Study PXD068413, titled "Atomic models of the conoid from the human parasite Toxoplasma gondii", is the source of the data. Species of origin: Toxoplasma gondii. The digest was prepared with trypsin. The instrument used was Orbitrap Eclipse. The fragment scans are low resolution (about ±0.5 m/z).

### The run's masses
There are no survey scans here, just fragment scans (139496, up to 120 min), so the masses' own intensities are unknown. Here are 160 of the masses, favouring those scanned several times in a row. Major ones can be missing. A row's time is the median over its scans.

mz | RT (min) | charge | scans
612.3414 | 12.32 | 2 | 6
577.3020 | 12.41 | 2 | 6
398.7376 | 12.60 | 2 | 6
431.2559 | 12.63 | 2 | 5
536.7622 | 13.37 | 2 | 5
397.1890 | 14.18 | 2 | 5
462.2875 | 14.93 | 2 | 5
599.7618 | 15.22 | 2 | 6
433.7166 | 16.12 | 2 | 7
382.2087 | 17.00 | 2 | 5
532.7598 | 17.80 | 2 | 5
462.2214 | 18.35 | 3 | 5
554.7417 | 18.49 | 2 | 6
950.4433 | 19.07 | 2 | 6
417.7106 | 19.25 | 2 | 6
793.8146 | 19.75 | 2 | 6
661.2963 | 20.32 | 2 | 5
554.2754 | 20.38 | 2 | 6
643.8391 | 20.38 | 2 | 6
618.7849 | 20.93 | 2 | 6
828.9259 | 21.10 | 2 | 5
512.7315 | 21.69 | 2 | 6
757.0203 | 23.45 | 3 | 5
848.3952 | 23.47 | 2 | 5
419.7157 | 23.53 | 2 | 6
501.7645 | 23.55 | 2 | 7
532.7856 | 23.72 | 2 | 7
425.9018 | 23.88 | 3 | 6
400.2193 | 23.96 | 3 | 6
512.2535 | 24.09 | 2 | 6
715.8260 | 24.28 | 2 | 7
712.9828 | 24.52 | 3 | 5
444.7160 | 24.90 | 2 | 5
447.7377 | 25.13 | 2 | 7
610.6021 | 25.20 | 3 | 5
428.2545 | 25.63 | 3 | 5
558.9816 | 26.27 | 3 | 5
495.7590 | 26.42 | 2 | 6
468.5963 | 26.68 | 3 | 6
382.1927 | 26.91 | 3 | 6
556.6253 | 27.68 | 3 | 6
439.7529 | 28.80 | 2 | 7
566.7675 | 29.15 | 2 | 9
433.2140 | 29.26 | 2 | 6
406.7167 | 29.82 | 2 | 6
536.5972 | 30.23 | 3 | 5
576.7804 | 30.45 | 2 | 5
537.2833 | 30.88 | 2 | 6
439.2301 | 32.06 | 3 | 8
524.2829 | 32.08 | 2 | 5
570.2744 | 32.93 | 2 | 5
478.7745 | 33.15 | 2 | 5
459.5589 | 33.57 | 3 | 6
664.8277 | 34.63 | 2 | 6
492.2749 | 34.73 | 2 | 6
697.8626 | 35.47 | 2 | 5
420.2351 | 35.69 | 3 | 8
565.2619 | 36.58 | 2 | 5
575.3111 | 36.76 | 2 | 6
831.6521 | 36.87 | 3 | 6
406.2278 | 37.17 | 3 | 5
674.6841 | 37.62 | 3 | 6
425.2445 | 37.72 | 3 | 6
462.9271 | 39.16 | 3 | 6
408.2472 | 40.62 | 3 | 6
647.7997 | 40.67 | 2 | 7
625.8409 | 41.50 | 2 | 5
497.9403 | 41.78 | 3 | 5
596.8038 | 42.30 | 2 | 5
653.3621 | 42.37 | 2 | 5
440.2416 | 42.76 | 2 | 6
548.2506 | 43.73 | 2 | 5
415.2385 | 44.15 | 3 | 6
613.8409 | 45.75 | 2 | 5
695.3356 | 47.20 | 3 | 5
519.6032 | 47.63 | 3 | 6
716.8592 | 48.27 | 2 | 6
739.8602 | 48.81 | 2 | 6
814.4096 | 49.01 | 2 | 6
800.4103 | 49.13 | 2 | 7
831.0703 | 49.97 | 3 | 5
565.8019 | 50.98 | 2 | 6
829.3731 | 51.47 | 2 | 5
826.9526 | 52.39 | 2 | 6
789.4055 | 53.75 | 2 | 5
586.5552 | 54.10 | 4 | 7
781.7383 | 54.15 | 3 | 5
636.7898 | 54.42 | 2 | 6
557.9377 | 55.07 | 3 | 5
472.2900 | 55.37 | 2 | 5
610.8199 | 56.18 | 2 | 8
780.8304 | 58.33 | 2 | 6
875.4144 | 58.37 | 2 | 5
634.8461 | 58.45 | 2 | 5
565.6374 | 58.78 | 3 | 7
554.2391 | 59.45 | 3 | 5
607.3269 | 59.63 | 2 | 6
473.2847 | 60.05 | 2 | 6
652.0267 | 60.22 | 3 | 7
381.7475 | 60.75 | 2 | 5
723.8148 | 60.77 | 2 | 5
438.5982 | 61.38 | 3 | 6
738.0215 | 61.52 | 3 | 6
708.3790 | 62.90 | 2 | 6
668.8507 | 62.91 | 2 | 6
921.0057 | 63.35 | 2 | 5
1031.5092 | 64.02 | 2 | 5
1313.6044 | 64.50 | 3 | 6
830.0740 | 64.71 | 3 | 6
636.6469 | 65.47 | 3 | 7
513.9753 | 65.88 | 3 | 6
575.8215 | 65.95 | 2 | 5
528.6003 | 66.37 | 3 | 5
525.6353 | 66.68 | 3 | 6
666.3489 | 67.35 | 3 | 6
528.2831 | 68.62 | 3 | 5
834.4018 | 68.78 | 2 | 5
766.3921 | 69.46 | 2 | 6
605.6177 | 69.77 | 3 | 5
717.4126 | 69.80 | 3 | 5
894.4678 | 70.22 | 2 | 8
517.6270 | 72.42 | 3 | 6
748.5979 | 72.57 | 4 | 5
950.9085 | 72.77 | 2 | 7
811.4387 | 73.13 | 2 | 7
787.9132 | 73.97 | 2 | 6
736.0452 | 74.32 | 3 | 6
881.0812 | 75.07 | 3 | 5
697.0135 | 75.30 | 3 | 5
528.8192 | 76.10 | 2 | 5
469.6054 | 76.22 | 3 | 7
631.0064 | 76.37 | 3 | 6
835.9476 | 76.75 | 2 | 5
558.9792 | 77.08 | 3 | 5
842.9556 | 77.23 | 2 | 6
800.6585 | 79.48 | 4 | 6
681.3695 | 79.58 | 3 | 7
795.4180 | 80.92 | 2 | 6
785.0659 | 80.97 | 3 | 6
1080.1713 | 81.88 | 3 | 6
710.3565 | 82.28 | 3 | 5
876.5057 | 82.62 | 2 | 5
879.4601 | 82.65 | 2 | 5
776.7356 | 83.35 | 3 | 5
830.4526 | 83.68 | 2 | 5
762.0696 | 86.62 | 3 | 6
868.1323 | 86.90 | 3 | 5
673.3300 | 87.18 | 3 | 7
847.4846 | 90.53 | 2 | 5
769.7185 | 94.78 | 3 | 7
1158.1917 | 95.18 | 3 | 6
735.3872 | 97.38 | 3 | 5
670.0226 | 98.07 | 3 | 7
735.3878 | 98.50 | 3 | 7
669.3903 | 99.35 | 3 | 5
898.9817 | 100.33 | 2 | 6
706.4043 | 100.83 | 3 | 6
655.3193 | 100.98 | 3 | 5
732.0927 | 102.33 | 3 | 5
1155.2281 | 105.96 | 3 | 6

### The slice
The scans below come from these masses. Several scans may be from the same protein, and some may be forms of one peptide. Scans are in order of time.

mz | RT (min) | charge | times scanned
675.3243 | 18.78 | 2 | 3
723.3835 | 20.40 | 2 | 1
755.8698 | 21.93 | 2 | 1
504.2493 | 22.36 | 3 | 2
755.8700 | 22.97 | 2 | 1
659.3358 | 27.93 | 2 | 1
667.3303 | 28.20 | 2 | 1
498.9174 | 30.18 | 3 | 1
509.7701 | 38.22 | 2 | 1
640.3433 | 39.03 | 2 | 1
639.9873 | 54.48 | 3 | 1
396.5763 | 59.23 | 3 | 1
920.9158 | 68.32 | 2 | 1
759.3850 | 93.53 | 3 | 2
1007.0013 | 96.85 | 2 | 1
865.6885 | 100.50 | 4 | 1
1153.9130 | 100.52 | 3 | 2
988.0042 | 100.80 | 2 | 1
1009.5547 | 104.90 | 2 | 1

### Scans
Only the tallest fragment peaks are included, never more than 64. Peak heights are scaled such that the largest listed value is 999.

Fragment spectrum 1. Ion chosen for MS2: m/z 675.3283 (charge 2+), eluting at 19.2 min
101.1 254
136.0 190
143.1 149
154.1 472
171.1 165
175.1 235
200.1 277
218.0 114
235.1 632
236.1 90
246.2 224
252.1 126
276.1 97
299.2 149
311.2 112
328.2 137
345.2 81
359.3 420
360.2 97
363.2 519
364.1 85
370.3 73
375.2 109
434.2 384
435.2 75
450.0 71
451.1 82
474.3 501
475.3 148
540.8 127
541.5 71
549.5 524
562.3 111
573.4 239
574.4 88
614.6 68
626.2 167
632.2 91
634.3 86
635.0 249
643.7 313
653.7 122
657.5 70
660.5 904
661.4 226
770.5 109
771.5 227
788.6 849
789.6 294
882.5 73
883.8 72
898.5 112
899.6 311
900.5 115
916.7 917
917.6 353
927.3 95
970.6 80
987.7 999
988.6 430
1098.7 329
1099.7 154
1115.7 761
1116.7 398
What each peak is:
ion	m/z
y1 +R	175.1
y2 +A	246.2
y3 +L	359.3
y4 +D	474.3
y5 +V	573.4
y6 +S	660.5
y7 +Q	788.6
y8 +Q	916.7
y9 +A	987.7
y10 +Q	1115.7
y11++ +M(ox)	632.2
b2 +SM(ox)	235.1
b3 +Q	363.2
b4 +A	434.2
b5 +Q	562.3
y7-H2O	770.5
y7-NH3	771.5
y8-H2O	898.5
y8-H2O++	450.0
y9-NH3	970.6
b3-H2O	345.2
y3 isotope	360.2
b3 isotope	364.1
b4 isotope	435.2
y4 isotope	475.3
y5 isotope	574.4
y6 isotope	661.4
y7 isotope	789.6
y8 isotope	917.6
y9 isotope	988.6
y10 isotope	1116.7
Candidates:
- SM(ox)QAQQSVDLAR: 0.99
Source protein: Uncharacterized protein (TGME49_213050, A0A125YHQ8)

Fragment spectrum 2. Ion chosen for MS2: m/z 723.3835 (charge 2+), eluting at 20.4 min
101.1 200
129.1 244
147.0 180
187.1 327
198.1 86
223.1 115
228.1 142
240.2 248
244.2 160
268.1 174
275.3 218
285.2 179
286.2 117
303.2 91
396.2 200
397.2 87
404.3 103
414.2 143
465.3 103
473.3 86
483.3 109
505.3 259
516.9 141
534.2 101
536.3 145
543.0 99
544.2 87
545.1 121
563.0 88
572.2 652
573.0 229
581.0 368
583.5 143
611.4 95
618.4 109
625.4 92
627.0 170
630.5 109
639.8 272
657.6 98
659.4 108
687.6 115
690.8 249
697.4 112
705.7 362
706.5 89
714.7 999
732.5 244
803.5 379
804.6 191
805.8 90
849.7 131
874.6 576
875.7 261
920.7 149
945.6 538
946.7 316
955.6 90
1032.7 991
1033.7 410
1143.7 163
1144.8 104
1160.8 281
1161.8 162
What each peak is:
ion	m/z
y2 +KK	275.3
y3 +E	404.3
y4 +T	505.3
y5 +I	618.4
y6 +N	732.5
y7 +A	803.5
y8 +A	874.6
y9 +A	945.6
y10 +S	1032.7
y10++	516.9
y11 +Q	1160.8
y11++	581.0
y12++ +V	630.5
b2 +EG	187.1
b3 +V	286.2
b4 +Q	414.2
b3-H2O	268.1
b4-H2O	396.2
b5-H2O	483.3
b7-H2O	625.4
b8-NH3	697.4
a5	473.3
b6 or y11-H2O++	572.2
prec-H2O++	714.7
y7 isotope	804.6
y8 isotope	875.7
y9 isotope	946.7
y10 isotope	1033.7
y11 isotope	1161.8
Candidates:
- EGVQSAAANITEKK: 0.99
Source protein: Uncharacterized protein (TGME49_213050, A0A125YHQ8)

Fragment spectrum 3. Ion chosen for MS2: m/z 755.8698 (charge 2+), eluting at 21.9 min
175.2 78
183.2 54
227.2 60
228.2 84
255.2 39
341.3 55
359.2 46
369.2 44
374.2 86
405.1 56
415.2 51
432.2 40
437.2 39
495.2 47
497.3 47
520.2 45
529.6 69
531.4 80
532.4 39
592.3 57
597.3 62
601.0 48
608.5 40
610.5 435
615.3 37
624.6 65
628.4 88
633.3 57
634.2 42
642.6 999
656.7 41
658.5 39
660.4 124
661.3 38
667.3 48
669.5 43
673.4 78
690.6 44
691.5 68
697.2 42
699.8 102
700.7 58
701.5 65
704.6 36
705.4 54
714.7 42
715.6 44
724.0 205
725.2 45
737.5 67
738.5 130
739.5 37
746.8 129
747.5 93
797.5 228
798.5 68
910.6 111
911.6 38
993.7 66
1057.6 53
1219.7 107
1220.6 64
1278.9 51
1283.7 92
What each peak is:
ion	m/z
y1 +R	175.2
y5	531.4
y6 +E	660.4
y7 +H	797.5
y8 +I	910.6
y9 +M(ox)	1057.6
y11 +PE	1283.7
y11++	642.6
y12++ +N	699.8
b2 +LN	228.2
y2-NH3	255.2
b4-NH3	437.2
prec-H2O++	746.8
y6 isotope	661.3
y7 isotope	798.5
y8 isotope	911.6
Candidates:
- LNPEM(ox)IHETSAPR: 0.99
Source protein: NAD/NADP octopine/nopaline dehydrogenase, alpha-helical domain-containing protein (TGME49_290200, A0A125YGZ5)

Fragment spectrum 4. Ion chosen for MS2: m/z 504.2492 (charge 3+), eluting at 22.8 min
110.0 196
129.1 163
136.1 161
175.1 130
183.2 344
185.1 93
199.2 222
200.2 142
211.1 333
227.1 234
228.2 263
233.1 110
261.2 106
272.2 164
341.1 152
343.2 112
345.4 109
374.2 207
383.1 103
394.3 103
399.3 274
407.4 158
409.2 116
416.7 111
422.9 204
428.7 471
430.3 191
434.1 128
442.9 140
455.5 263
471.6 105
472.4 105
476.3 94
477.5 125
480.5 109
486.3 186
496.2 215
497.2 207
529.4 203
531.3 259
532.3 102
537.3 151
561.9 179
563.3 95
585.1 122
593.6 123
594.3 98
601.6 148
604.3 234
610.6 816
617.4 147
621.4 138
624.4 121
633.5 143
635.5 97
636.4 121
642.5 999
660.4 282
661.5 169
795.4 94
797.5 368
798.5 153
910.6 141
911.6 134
Same neutral mass as scan 3, at another charge. The peaks in common include that scan's b2, y1, y5, y6, y7, y8 and y11++.
What each peak is:
ion	m/z
y1 +R	175.1
y2 +P	272.2
y3 +A	343.2
y4 +S	430.3
y5 +T	531.3
y6 +E	660.4
y7 +H	797.5
y7++	399.3
y8 +I	910.6
y9++ +M(ox)	529.4
y11++ +PE	642.5
y11+++	428.7
b2 +LN	228.2
b2-NH3	211.1
b10++ or y10-H2O++	585.1
imm(H)	110.0
y5 isotope	532.3
y7 isotope	798.5
Candidates:
- LNPEM(ox)IHETSAPR: 0.99
Source protein: NAD/NADP octopine/nopaline dehydrogenase, alpha-helical domain-containing protein (TGME49_290200, A0A125YGZ5)

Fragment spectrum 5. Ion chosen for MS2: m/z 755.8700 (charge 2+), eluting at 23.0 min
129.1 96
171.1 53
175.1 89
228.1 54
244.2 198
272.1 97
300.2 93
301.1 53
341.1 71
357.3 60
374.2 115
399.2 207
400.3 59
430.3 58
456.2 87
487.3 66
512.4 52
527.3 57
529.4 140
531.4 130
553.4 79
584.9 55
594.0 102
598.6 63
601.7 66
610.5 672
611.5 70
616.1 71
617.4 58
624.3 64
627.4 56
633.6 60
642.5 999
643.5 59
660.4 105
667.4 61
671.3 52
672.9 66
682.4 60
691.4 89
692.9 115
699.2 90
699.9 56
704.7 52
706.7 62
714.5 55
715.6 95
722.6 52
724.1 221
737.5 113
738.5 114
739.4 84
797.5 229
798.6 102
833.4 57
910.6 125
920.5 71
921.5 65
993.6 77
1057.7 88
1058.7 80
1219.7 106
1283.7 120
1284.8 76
The same neutral mass as scan 4, in a different charge state and at about the same time. Recurring here: scan 4's y4, y5, y6, y7, y7++, y8, y9++ and y11++.
What each peak is:
ion	m/z
y1 +R	175.1
y2 +P	272.1
y4 +SA	430.3
y5 +T	531.4
y6 +E	660.4
y7 +H	797.5
y7++	399.2
y8 +I	910.6
y9 +M(ox)	1057.7
y9++	529.4
y10++ +E	594.0
y11 +P	1283.7
y11++	642.5
b2 +LN	228.1
b6	714.5
b7-H2O	833.4
y7 isotope	798.6
y11 isotope	1284.8
Candidates:
- LNPEM(ox)IHETSAPR: 0.99
Source protein: NAD/NADP octopine/nopaline dehydrogenase, alpha-helical domain-containing protein (TGME49_290200, A0A125YGZ5)

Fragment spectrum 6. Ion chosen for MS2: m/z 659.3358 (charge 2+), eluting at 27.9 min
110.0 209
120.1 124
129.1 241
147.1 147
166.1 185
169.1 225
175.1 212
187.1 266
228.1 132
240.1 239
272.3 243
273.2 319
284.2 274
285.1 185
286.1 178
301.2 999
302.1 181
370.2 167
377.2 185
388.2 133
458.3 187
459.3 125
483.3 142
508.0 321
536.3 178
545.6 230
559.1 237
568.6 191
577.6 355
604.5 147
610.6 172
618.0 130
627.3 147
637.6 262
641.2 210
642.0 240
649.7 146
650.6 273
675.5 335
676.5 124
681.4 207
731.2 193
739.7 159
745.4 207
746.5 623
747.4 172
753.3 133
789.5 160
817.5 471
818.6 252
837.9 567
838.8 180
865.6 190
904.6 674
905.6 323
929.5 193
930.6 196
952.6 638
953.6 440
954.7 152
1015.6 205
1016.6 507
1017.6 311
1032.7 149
Compared with scan 2, the neutral mass is about 128.10 Da lighter. The peaks in common include that scan's b2. Moved by the same mass: that scan's y2 to 147.1 (y1 here), y4 to 377.2 (y3 here), y6 to 604.5 (y5 here), y7 to 675.5 (y6 here), y8 to 746.5 (y7 here).
What each peak is:
ion	m/z
y1 +K	147.1
y3 +TE	377.2
y5 +NI	604.5
y6 +A	675.5
y7 +A	746.5
y8 +A	817.5
y9 +S	904.6
y10 +Q	1032.7
b2 +EG	187.1
b2-H2O	169.1
b5-H2O	483.3
prec-H2O++	650.6
y6 isotope	676.5
y7 isotope	747.4
y8 isotope	818.6
y9 isotope	905.6
Candidates:
- EGVQSAAANITEK: 0.99
Source protein: Uncharacterized protein (TGME49_213050, A0A125YHQ8)

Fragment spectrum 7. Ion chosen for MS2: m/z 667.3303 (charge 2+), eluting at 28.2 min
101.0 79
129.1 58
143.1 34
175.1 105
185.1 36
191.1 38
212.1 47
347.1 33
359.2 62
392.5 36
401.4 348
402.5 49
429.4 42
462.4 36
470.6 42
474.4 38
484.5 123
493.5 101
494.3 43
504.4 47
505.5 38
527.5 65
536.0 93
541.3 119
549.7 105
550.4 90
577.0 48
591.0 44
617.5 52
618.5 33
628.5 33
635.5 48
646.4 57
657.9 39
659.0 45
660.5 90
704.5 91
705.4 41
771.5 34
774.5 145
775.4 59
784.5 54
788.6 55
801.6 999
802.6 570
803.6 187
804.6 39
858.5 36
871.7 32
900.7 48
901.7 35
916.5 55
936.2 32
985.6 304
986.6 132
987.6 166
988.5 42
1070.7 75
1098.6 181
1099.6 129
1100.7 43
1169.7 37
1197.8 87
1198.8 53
Relative to scan 1, the neutral mass is about 16.00 Da lighter. Recurring here: scan 1's y1, y3, y4, y6, y7, y8 and y9. Moved by the same mass: that scan's b3 to 347.1.
What each peak is:
ion	m/z
y1 +R	175.1
y3 +LA	359.2
y4 +D	474.4
y6 +SV	660.5
y7 +Q	788.6
y8 +Q	916.5
y9 +A	987.6
b3 +SMQ	347.1
y7-NH3	771.5
y10-NH3	1098.6
b4-NH3	401.4
a2	191.1
a6	646.4
b4-NH3 isotope	402.5
y9 isotope	988.5
y10-NH3 isotope	1099.6
Candidates:
- SMQAQQSVDLAR: 0.99
Source protein: Uncharacterized protein (TGME49_213050, A0A125YHQ8)

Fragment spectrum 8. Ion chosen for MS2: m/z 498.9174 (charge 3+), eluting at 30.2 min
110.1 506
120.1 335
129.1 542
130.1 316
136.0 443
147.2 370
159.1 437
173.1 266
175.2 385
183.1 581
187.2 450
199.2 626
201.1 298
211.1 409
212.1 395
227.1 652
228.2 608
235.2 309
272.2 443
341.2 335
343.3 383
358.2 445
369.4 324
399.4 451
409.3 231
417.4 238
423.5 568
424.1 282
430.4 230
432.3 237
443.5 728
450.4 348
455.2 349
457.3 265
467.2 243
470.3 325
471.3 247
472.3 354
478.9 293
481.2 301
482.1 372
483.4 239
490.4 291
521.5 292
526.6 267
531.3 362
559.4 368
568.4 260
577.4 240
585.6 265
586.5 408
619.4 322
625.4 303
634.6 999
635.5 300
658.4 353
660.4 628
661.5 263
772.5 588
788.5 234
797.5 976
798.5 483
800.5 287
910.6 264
Relative to scan 3, the neutral mass is about 15.99 Da lighter. The peaks in common include that scan's y1, y5, y6, y7 and y8. Moved by the same mass, divided by the ion's charge: scan 3's y11++ to 634.6.
What each peak is:
ion	m/z
y1 +R	175.2
y2 +P	272.2
y3 +A	343.3
y4 +S	430.4
y5 +T	531.3
y6 +E	660.4
y7 +H	797.5
y7++	399.4
y8 +I	910.6
y9++ +M	521.5
y11++ +PE	634.6
b7-H2O++	409.3
imm(H)	110.1
y6 isotope	661.5
y7 isotope	798.5
Candidates:
- LNPEMIHETSAPR: 0.99
Source protein: NAD/NADP octopine/nopaline dehydrogenase, alpha-helical domain-containing protein (TGME49_290200, A0A125YGZ5)

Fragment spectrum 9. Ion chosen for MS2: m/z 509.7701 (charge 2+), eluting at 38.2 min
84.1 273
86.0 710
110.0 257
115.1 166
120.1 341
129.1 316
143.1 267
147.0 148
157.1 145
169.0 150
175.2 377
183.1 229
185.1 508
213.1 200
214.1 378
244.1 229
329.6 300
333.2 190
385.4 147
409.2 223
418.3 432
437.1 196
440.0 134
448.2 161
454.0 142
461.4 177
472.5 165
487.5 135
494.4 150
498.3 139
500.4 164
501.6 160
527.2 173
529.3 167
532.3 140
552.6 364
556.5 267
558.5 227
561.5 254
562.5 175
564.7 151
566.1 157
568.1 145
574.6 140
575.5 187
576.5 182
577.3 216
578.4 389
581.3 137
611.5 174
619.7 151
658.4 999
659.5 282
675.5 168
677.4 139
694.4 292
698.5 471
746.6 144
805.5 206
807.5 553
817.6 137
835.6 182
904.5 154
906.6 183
What each peak is:
ion	m/z
y1 +R	175.2
y3 +SA	333.2
y4 +D	448.2
y6 +PL	658.4
y7 +F	805.5
b2 +AA	143.1
b3 +A	214.1
y1-H2O	157.1
a2	115.1
imm(L/I)	86.0
imm(F)	120.1
y6 isotope	659.5
Candidates:
- AAAFPLDSAR: 0.99
Source protein: CBF/Mak21 family protein (TGME49_313990, S8ERA3)

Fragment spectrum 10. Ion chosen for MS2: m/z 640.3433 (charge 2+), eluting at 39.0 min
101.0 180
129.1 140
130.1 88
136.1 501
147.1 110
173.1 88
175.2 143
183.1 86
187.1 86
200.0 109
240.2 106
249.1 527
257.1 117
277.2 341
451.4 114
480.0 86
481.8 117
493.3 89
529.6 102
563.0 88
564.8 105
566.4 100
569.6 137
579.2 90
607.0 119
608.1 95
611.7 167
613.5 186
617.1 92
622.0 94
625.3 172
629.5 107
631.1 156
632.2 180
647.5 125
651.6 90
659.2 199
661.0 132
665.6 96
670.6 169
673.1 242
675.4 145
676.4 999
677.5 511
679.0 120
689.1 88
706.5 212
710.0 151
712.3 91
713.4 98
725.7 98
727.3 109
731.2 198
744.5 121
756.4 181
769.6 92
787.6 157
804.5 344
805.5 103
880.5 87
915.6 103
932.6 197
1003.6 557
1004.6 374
What each peak is:
ion	m/z
y1 +R	175.2
y3 +YL	451.4
y5 +PQ	676.4
y6 +Q	804.5
y7 +Q	932.6
y8 +A	1003.6
b2 +YL	277.2
y7-NH3	915.6
a2	249.1
y5 isotope	677.5
y6 isotope	805.5
y8 isotope	1004.6
Candidates:
- YLAQQPQYLR: 0.99
Source protein: CBF/Mak21 family protein (TGME49_313990, S8ERA3)

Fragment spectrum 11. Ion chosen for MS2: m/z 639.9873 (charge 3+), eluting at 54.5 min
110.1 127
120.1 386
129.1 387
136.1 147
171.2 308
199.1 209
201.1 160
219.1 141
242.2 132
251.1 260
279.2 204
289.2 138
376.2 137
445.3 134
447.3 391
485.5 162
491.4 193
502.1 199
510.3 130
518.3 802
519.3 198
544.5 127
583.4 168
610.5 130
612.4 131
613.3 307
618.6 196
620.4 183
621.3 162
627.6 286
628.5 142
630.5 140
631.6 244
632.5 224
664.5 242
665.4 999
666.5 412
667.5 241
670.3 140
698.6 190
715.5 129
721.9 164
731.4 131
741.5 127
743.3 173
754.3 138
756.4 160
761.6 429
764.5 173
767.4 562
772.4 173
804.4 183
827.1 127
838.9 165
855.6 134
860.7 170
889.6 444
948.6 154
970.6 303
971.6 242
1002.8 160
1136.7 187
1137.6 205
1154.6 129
What each peak is:
ion	m/z
y2 +NR	289.2
y3 +S	376.2
y4 +A	447.3
y5 +A	518.3
y6 +F	665.4
y7 +V	764.5
y9 +PS	948.6
y15++	860.7
b2 +VV	199.1
b4 +YE	491.4
b6 +HL	741.5
b7 +N	855.6
b8 +D	970.6
b10 +PS	1154.6
b11++ +V	627.6
b14++ +FAA	772.4
b11-H2O++	618.6
a2	171.2
imm(H)	110.1
imm(F)	120.1
imm(Y)	136.1
y5 isotope	519.3
y6 isotope	666.5
Candidates:
- VVYEHLNDPSVFAASNR: 0.99
Source protein: CBF/Mak21 family protein (TGME49_313990, S8ERA3)

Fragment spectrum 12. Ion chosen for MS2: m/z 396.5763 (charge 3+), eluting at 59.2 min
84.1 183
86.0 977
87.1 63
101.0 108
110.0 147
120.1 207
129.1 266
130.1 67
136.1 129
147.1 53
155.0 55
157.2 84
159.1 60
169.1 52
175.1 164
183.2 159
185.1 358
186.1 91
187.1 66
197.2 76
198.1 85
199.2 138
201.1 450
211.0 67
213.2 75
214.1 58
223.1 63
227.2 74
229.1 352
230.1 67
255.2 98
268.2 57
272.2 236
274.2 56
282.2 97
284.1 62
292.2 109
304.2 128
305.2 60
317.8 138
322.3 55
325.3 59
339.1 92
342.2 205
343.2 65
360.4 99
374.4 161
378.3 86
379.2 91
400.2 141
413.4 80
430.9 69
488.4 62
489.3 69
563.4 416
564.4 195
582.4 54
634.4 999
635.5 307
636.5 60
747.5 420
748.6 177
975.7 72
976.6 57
What each peak is:
ion	m/z
y1 +R	175.1
y2 +P	272.2
y3 +K	400.2
y4 +Y	563.4
y4++	282.2
y5 +A	634.4
y5++	317.8
y6 +L	747.5
y6++	374.4
y7++ +L	430.9
y8 +D	975.7
y8++	488.4
b2 +VL	213.2
y1-H2O	157.2
y2-NH3	255.2
b6-H2O++	304.2
a2	185.1
imm(L/I)	86.0
imm(Y)	136.1
y4 isotope	564.4
y5 isotope	635.5
y6 isotope	748.6
y8 isotope	976.6
Candidates:
- VLDLLAYKPR: 0.99
Source protein: CBF/Mak21 family protein (TGME49_313990, S8ERA3)

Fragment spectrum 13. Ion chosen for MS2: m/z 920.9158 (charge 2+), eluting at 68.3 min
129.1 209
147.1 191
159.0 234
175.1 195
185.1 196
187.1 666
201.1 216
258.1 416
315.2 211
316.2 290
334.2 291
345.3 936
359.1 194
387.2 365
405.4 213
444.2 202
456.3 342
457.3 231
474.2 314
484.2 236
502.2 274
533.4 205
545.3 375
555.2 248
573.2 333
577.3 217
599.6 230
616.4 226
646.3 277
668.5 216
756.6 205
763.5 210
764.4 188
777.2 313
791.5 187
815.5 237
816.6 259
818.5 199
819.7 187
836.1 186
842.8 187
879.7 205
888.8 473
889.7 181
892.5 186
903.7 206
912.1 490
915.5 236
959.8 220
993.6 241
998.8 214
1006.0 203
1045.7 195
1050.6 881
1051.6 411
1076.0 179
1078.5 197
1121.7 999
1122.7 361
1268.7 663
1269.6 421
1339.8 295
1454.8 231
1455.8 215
What each peak is:
ion	m/z
y1 +K	147.1
y3 +PT	345.3
y4 +E	474.2
y5 +A	545.3
y6 +A	616.4
y7 +F	763.5
y8 +E	892.5
y9 +T	993.6
y10 +G	1050.6
y11 +A	1121.7
y12 +F	1268.7
y13 +A	1339.8
y14 +D	1454.8
b2 +DA	187.1
b3 +A	258.1
b4 +E	387.2
b5 +D	502.2
b6 +A	573.2
b8 +FA	791.5
b11 +GTE	1078.5
y1-H2O	129.1
y4-H2O	456.3
b5-H2O	484.2
b6-H2O	555.2
a2	159.0
a4	359.1
prec-H2O++	912.1
y10 isotope	1051.6
y11 isotope	1122.7
y12 isotope	1269.6
y14 isotope	1455.8
Candidates:
- DAAEDAFAGTEFAAEPTK: 0.99
Source protein: CBF/Mak21 family protein (TGME49_313990, S8ERA3)

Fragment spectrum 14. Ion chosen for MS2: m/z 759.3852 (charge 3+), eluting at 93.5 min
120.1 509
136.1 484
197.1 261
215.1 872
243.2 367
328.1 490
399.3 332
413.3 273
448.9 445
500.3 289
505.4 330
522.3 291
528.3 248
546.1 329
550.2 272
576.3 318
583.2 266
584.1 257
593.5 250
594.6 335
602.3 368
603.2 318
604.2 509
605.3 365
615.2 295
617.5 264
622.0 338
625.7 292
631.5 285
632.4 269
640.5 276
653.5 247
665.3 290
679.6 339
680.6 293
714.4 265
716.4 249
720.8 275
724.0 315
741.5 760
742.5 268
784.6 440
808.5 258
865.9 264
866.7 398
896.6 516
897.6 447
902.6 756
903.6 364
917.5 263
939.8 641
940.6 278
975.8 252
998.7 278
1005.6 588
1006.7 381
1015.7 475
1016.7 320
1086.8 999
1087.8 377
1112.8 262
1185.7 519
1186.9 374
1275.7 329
What each peak is:
ion	m/z
y4	500.3
y6 +TL	714.4
y8 +ST	902.6
y9 +L	1015.7
y10 +A	1086.8
y11 +V	1185.7
y11++	593.5
y15++	808.5
y16++ +D	865.9
b2 +VD	215.1
b3 +L	328.1
b12++	631.5
y9-NH3	998.7
b2-H2O	197.1
b5-H2O	528.3
y3 or b4	399.3
b10++ or b5	546.1
b18++ or y17++	939.8
imm(F)	120.1
y8 isotope	903.6
y9 isotope	1016.7
y10 isotope	1087.8
y11 isotope	1186.9
Candidates:
- VDLAFDEDSVVALSTTLTHSR: 0.99
Source protein: CBF/Mak21 family protein (TGME49_313990, S8ERA3)

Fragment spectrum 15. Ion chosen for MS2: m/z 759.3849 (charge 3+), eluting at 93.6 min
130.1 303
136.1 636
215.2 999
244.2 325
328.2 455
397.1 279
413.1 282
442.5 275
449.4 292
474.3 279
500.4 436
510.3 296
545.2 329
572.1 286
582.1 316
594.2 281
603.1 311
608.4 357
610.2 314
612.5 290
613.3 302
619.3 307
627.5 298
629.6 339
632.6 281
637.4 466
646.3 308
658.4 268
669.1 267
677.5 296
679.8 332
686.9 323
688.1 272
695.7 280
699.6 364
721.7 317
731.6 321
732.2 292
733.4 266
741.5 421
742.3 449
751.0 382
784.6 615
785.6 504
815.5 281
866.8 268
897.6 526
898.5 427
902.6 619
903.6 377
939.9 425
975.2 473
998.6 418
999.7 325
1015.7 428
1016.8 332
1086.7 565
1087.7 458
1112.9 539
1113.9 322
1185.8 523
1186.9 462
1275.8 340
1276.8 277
The same precursor as scan 14 and at about the same time. Recurring here: that scan's b2, b3, y4, y8, y9, y10 and y11.
What each peak is:
ion	m/z
y4	500.4
y5 +L	613.3
y7 +TT	815.5
y8 +S	902.6
y9 +L	1015.7
y10 +A	1086.7
y11 +V	1185.8
y18++	975.2
b2 +VD	215.2
b3 +L	328.2
b14++	731.6
y13-H2O++	677.5
y16-H2O+++ or y16-NH3+++	572.1
b18++ or y17++	939.9
y8 isotope	903.6
y9 isotope	1016.8
y10 isotope	1087.7
y11 isotope	1186.9
Candidates:
- VDLAFDEDSVVALSTTLTHSR: 0.99
Source protein: CBF/Mak21 family protein (TGME49_313990, S8ERA3)

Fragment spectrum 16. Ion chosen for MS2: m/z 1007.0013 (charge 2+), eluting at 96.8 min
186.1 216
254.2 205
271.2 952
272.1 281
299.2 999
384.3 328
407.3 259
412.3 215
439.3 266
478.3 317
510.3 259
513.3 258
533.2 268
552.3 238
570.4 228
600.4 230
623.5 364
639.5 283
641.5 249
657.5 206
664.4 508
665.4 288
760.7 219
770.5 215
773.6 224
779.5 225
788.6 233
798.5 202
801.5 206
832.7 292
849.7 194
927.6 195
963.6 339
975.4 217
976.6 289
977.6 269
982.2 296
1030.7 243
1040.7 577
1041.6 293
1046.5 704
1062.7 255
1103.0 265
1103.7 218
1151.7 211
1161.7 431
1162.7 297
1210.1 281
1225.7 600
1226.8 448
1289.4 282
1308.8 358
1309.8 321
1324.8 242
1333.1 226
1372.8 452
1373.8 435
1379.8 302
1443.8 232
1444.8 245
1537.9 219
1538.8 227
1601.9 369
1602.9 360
What each peak is:
ion	m/z
y3 +M(ox)LK	407.3
y4 +A	478.3
y5 +W	664.4
y6 +D	779.5
y9 +GGF	1040.7
y11 +GQ	1225.7
y12 +F	1372.8
y13 +A	1443.8
y15 +GT	1601.9
y15++	801.5
b3 +AGG	186.1
b4 +I	299.2
b5 +I	412.3
b7 +GT	570.4
b8 +A	641.5
b9 +F	788.6
b12 +GQG	1030.7
b8-H2O	623.5
b9-H2O	770.5
y5 isotope	665.4
y9 isotope	1041.6
y11 isotope	1226.8
y12 isotope	1373.8
y13 isotope	1444.8
y15 isotope	1602.9
Candidates:
- AGGIIGTAFGQGGFDWAM(ox)LK: 0.99
Source protein: NAD/NADP octopine/nopaline dehydrogenase, alpha-helical domain-containing protein (TGME49_290200, A0A125YGZ5)

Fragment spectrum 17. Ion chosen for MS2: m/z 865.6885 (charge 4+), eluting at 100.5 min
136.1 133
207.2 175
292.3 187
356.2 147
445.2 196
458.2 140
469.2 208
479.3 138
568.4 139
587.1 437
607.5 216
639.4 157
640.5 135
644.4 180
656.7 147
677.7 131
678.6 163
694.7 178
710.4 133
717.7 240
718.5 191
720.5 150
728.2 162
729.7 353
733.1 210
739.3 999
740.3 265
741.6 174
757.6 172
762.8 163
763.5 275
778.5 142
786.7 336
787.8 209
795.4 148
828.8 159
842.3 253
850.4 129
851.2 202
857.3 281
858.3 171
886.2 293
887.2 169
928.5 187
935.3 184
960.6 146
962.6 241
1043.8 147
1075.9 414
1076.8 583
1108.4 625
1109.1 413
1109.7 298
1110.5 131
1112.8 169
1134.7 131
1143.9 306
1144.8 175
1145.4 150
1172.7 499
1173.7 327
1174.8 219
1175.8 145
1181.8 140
What each peak is:
ion	m/z
y6	720.5
y8 +AH	928.5
y10 +PF	1172.7
y10++	587.1
y13++ +ATL	729.7
y14++ +N	786.7
y16++ +AQ	886.2
y20++	1108.4
y20+++	739.3
y21++ +A	1143.9
b3 +AYG	292.3
b9	962.6
a2	207.2
y5 or b6	607.5
y9 or b10	1075.9
imm(Y)	136.1
y10 isotope	1173.7
Candidates:
- AYGLTTPEEIVAPSLM(ox)AQNATLPFAHIDM(ox)LGR: 0.99
Source protein: NAD/NADP octopine/nopaline dehydrogenase, alpha-helical domain-containing protein (TGME49_290200, A0A125YGZ5)

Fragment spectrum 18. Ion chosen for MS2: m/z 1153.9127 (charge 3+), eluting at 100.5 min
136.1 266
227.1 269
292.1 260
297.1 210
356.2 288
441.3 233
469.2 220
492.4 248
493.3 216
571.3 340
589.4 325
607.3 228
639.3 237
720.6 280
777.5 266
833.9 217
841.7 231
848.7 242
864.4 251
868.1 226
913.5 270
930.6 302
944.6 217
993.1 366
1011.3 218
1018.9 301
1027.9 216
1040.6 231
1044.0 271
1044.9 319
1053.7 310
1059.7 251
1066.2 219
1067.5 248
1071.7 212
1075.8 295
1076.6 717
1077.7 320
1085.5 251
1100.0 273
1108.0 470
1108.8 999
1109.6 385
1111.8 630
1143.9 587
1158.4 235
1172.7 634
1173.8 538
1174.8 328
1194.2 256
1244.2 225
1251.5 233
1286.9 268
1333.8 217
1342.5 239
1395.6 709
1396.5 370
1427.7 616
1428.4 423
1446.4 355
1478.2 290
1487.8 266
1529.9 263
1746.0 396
The same neutral mass as scan 17, at another charge and at about the same time. Shared peaks include that scan's b3, y6, y10, y20++ and y21++.
What each peak is:
ion	m/z
y4	492.4
y6 +ID	720.6
y10	1172.7
y19++	1059.7
y20++ +P	1108.0
y21++ +A	1143.9
y27++	1478.2
b3 +AYG	292.1
b9-H2O	944.6
b6-H2O or y5-H2O	589.4
y5 or b6	607.3
y23+++ or b8	833.9
y9 or b10	1075.8
y26++ or b27++	1427.7
imm(Y)	136.1
y10 isotope	1173.8
Candidates:
- AYGLTTPEEIVAPSLM(ox)AQNATLPFAHIDM(ox)LGR: 0.90
Source protein: NAD/NADP octopine/nopaline dehydrogenase, alpha-helical domain-containing protein (TGME49_290200, A0A125YGZ5)

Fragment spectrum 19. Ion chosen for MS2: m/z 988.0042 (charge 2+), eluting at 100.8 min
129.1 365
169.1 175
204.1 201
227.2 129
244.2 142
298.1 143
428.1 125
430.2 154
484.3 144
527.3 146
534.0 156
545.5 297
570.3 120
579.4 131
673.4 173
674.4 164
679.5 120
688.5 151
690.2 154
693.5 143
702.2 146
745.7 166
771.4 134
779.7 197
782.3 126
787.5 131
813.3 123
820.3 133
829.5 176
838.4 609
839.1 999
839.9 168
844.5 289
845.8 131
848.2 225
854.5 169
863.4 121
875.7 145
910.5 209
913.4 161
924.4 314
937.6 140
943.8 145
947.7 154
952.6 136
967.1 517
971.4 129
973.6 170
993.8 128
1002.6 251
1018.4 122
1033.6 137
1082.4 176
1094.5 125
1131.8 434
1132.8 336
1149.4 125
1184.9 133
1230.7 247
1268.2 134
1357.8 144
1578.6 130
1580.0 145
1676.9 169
What each peak is:
ion	m/z
y2 +KG	204.1
y4 +LL	430.2
y5 +D	545.5
y6 +E	674.4
y7 +L	787.5
y9 +EG	973.6
y11 +SA	1131.8
y12 +V	1230.7
y17++	838.4
b11	1002.6
y5-H2O	527.3
b10-H2O	913.4
a7	570.3
b9 or y8	844.5
y11 isotope	1132.8
Candidates:
- LGEPGGSFVSAEGLEDLLKG: 0.99
Source protein: CBF/Mak21 family protein (TGME49_313990, S8ERA3)

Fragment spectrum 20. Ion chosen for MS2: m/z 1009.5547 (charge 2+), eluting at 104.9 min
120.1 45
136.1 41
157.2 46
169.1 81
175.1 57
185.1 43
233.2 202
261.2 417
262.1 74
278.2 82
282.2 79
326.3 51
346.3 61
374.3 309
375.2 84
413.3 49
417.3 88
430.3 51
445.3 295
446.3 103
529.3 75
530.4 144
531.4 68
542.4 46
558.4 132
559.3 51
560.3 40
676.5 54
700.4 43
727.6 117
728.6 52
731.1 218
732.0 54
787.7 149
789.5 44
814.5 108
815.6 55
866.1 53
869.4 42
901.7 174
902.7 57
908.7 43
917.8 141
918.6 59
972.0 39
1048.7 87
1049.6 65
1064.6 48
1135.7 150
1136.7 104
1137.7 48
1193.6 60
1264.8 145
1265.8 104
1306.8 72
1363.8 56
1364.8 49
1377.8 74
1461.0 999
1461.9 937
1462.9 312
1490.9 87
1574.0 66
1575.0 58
What each peak is:
ion	m/z
y1 +R	175.1
y4 +AAL	430.3
y7 +PLS	727.6
y8 +S	814.5
y9 +S	901.7
y10 +F	1048.7
y11 +S	1135.7
y12 +E	1264.8
y13 +V	1363.8
y14 +P	1461.0
y14++	731.1
y15 +L	1574.0
y15++	787.7
y17++ +PY	917.8
b2 +AL	185.1
b3 +P	282.2
b4 +Y	445.3
b5 +L	558.4
y4-NH3	413.3
y17-H2O++	908.7
a4	417.3
a5	530.4
imm(F)	120.1
imm(Y)	136.1
b4 isotope	446.3
b5 isotope	559.3
y7 isotope	728.6
y8 isotope	815.6
y9 isotope	902.7
y10 isotope	1049.6
y11 isotope	1136.7
y12 isotope	1265.8
y13 isotope	1364.8
y14 isotope	1461.9
y15 isotope	1575.0
Candidates:
- ALPYLPVESFSSPLSAALR: 0.99
Source protein: CBF/Mak21 family protein (TGME49_313990, S8ERA3)

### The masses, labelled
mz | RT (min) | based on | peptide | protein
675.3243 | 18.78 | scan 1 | SM(ox)QAQQSVDLAR | Uncharacterized protein (A0A125YHQ8)
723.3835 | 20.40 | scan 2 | EGVQSAAANITEKK | Uncharacterized protein (A0A125YHQ8)
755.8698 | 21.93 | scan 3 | LNPEM(ox)IHETSAPR | NAD/NADP octopine/nopaline dehydrogenase, alpha-helical domain-containing protein (A0A125YGZ5)
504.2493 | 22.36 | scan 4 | LNPEM(ox)IHETSAPR | NAD/NADP octopine/nopaline dehydrogenase, alpha-helical domain-containing protein (A0A125YGZ5)
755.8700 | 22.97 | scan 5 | LNPEM(ox)IHETSAPR | NAD/NADP octopine/nopaline dehydrogenase, alpha-helical domain-containing protein (A0A125YGZ5)
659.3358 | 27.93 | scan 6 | EGVQSAAANITEK | Uncharacterized protein (A0A125YHQ8)
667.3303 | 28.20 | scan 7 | SMQAQQSVDLAR | Uncharacterized protein (A0A125YHQ8)
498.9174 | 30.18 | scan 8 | LNPEMIHETSAPR | NAD/NADP octopine/nopaline dehydrogenase, alpha-helical domain-containing protein (A0A125YGZ5)
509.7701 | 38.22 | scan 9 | AAAFPLDSAR | CBF/Mak21 family protein (S8ERA3)
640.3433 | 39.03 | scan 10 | YLAQQPQYLR | CBF/Mak21 family protein (S8ERA3)
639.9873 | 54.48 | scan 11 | VVYEHLNDPSVFAASNR | CBF/Mak21 family protein (S8ERA3)
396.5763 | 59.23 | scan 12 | VLDLLAYKPR | CBF/Mak21 family protein (S8ERA3)
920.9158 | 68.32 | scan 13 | DAAEDAFAGTEFAAEPTK | CBF/Mak21 family protein (S8ERA3)
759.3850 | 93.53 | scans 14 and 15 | VDLAFDEDSVVALSTTLTHSR | CBF/Mak21 family protein (S8ERA3)
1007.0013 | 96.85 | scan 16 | AGGIIGTAFGQGGFDWAM(ox)LK | NAD/NADP octopine/nopaline dehydrogenase, alpha-helical domain-containing protein (A0A125YGZ5)
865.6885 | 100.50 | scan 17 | AYGLTTPEEIVAPSLM(ox)AQNATLPFAHIDM(ox)LGR | NAD/NADP octopine/nopaline dehydrogenase, alpha-helical domain-containing protein (A0A125YGZ5)
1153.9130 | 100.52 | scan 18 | AYGLTTPEEIVAPSLM(ox)AQNATLPFAHIDM(ox)LGR | NAD/NADP octopine/nopaline dehydrogenase, alpha-helical domain-containing protein (A0A125YGZ5)
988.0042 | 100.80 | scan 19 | LGEPGGSFVSAEGLEDLLKG | CBF/Mak21 family protein (S8ERA3)
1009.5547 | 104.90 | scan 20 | ALPYLPVESFSSPLSAALR | CBF/Mak21 family protein (S8ERA3)

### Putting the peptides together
- Scans 1, 2, 6 and 7: 3 peptides of Uncharacterized protein (TGME49_213050, A0A125YHQ8). These scans cover residues 106-117 and 123-136 of its 192 residues.
- Scans 3, 4, 5, 8, 16, 17 and 18: 3 peptides of NAD/NADP octopine/nopaline dehydrogenase, alpha-helical domain-containing protein (TGME49_290200, A0A125YGZ5). These scans cover residues 119-138 and 388-432 of its 435 residues.
- Scans 9, 10, 11, 12, 13, 14, 15, 19 and 20: 8 peptides of CBF/Mak21 family protein (TGME49_313990, S8ERA3). These scans cover residues 264-281, 355-364, 780-798, 862-878, 1078-1108, 1140-1149 and 1340-1359 of its 1359 residues.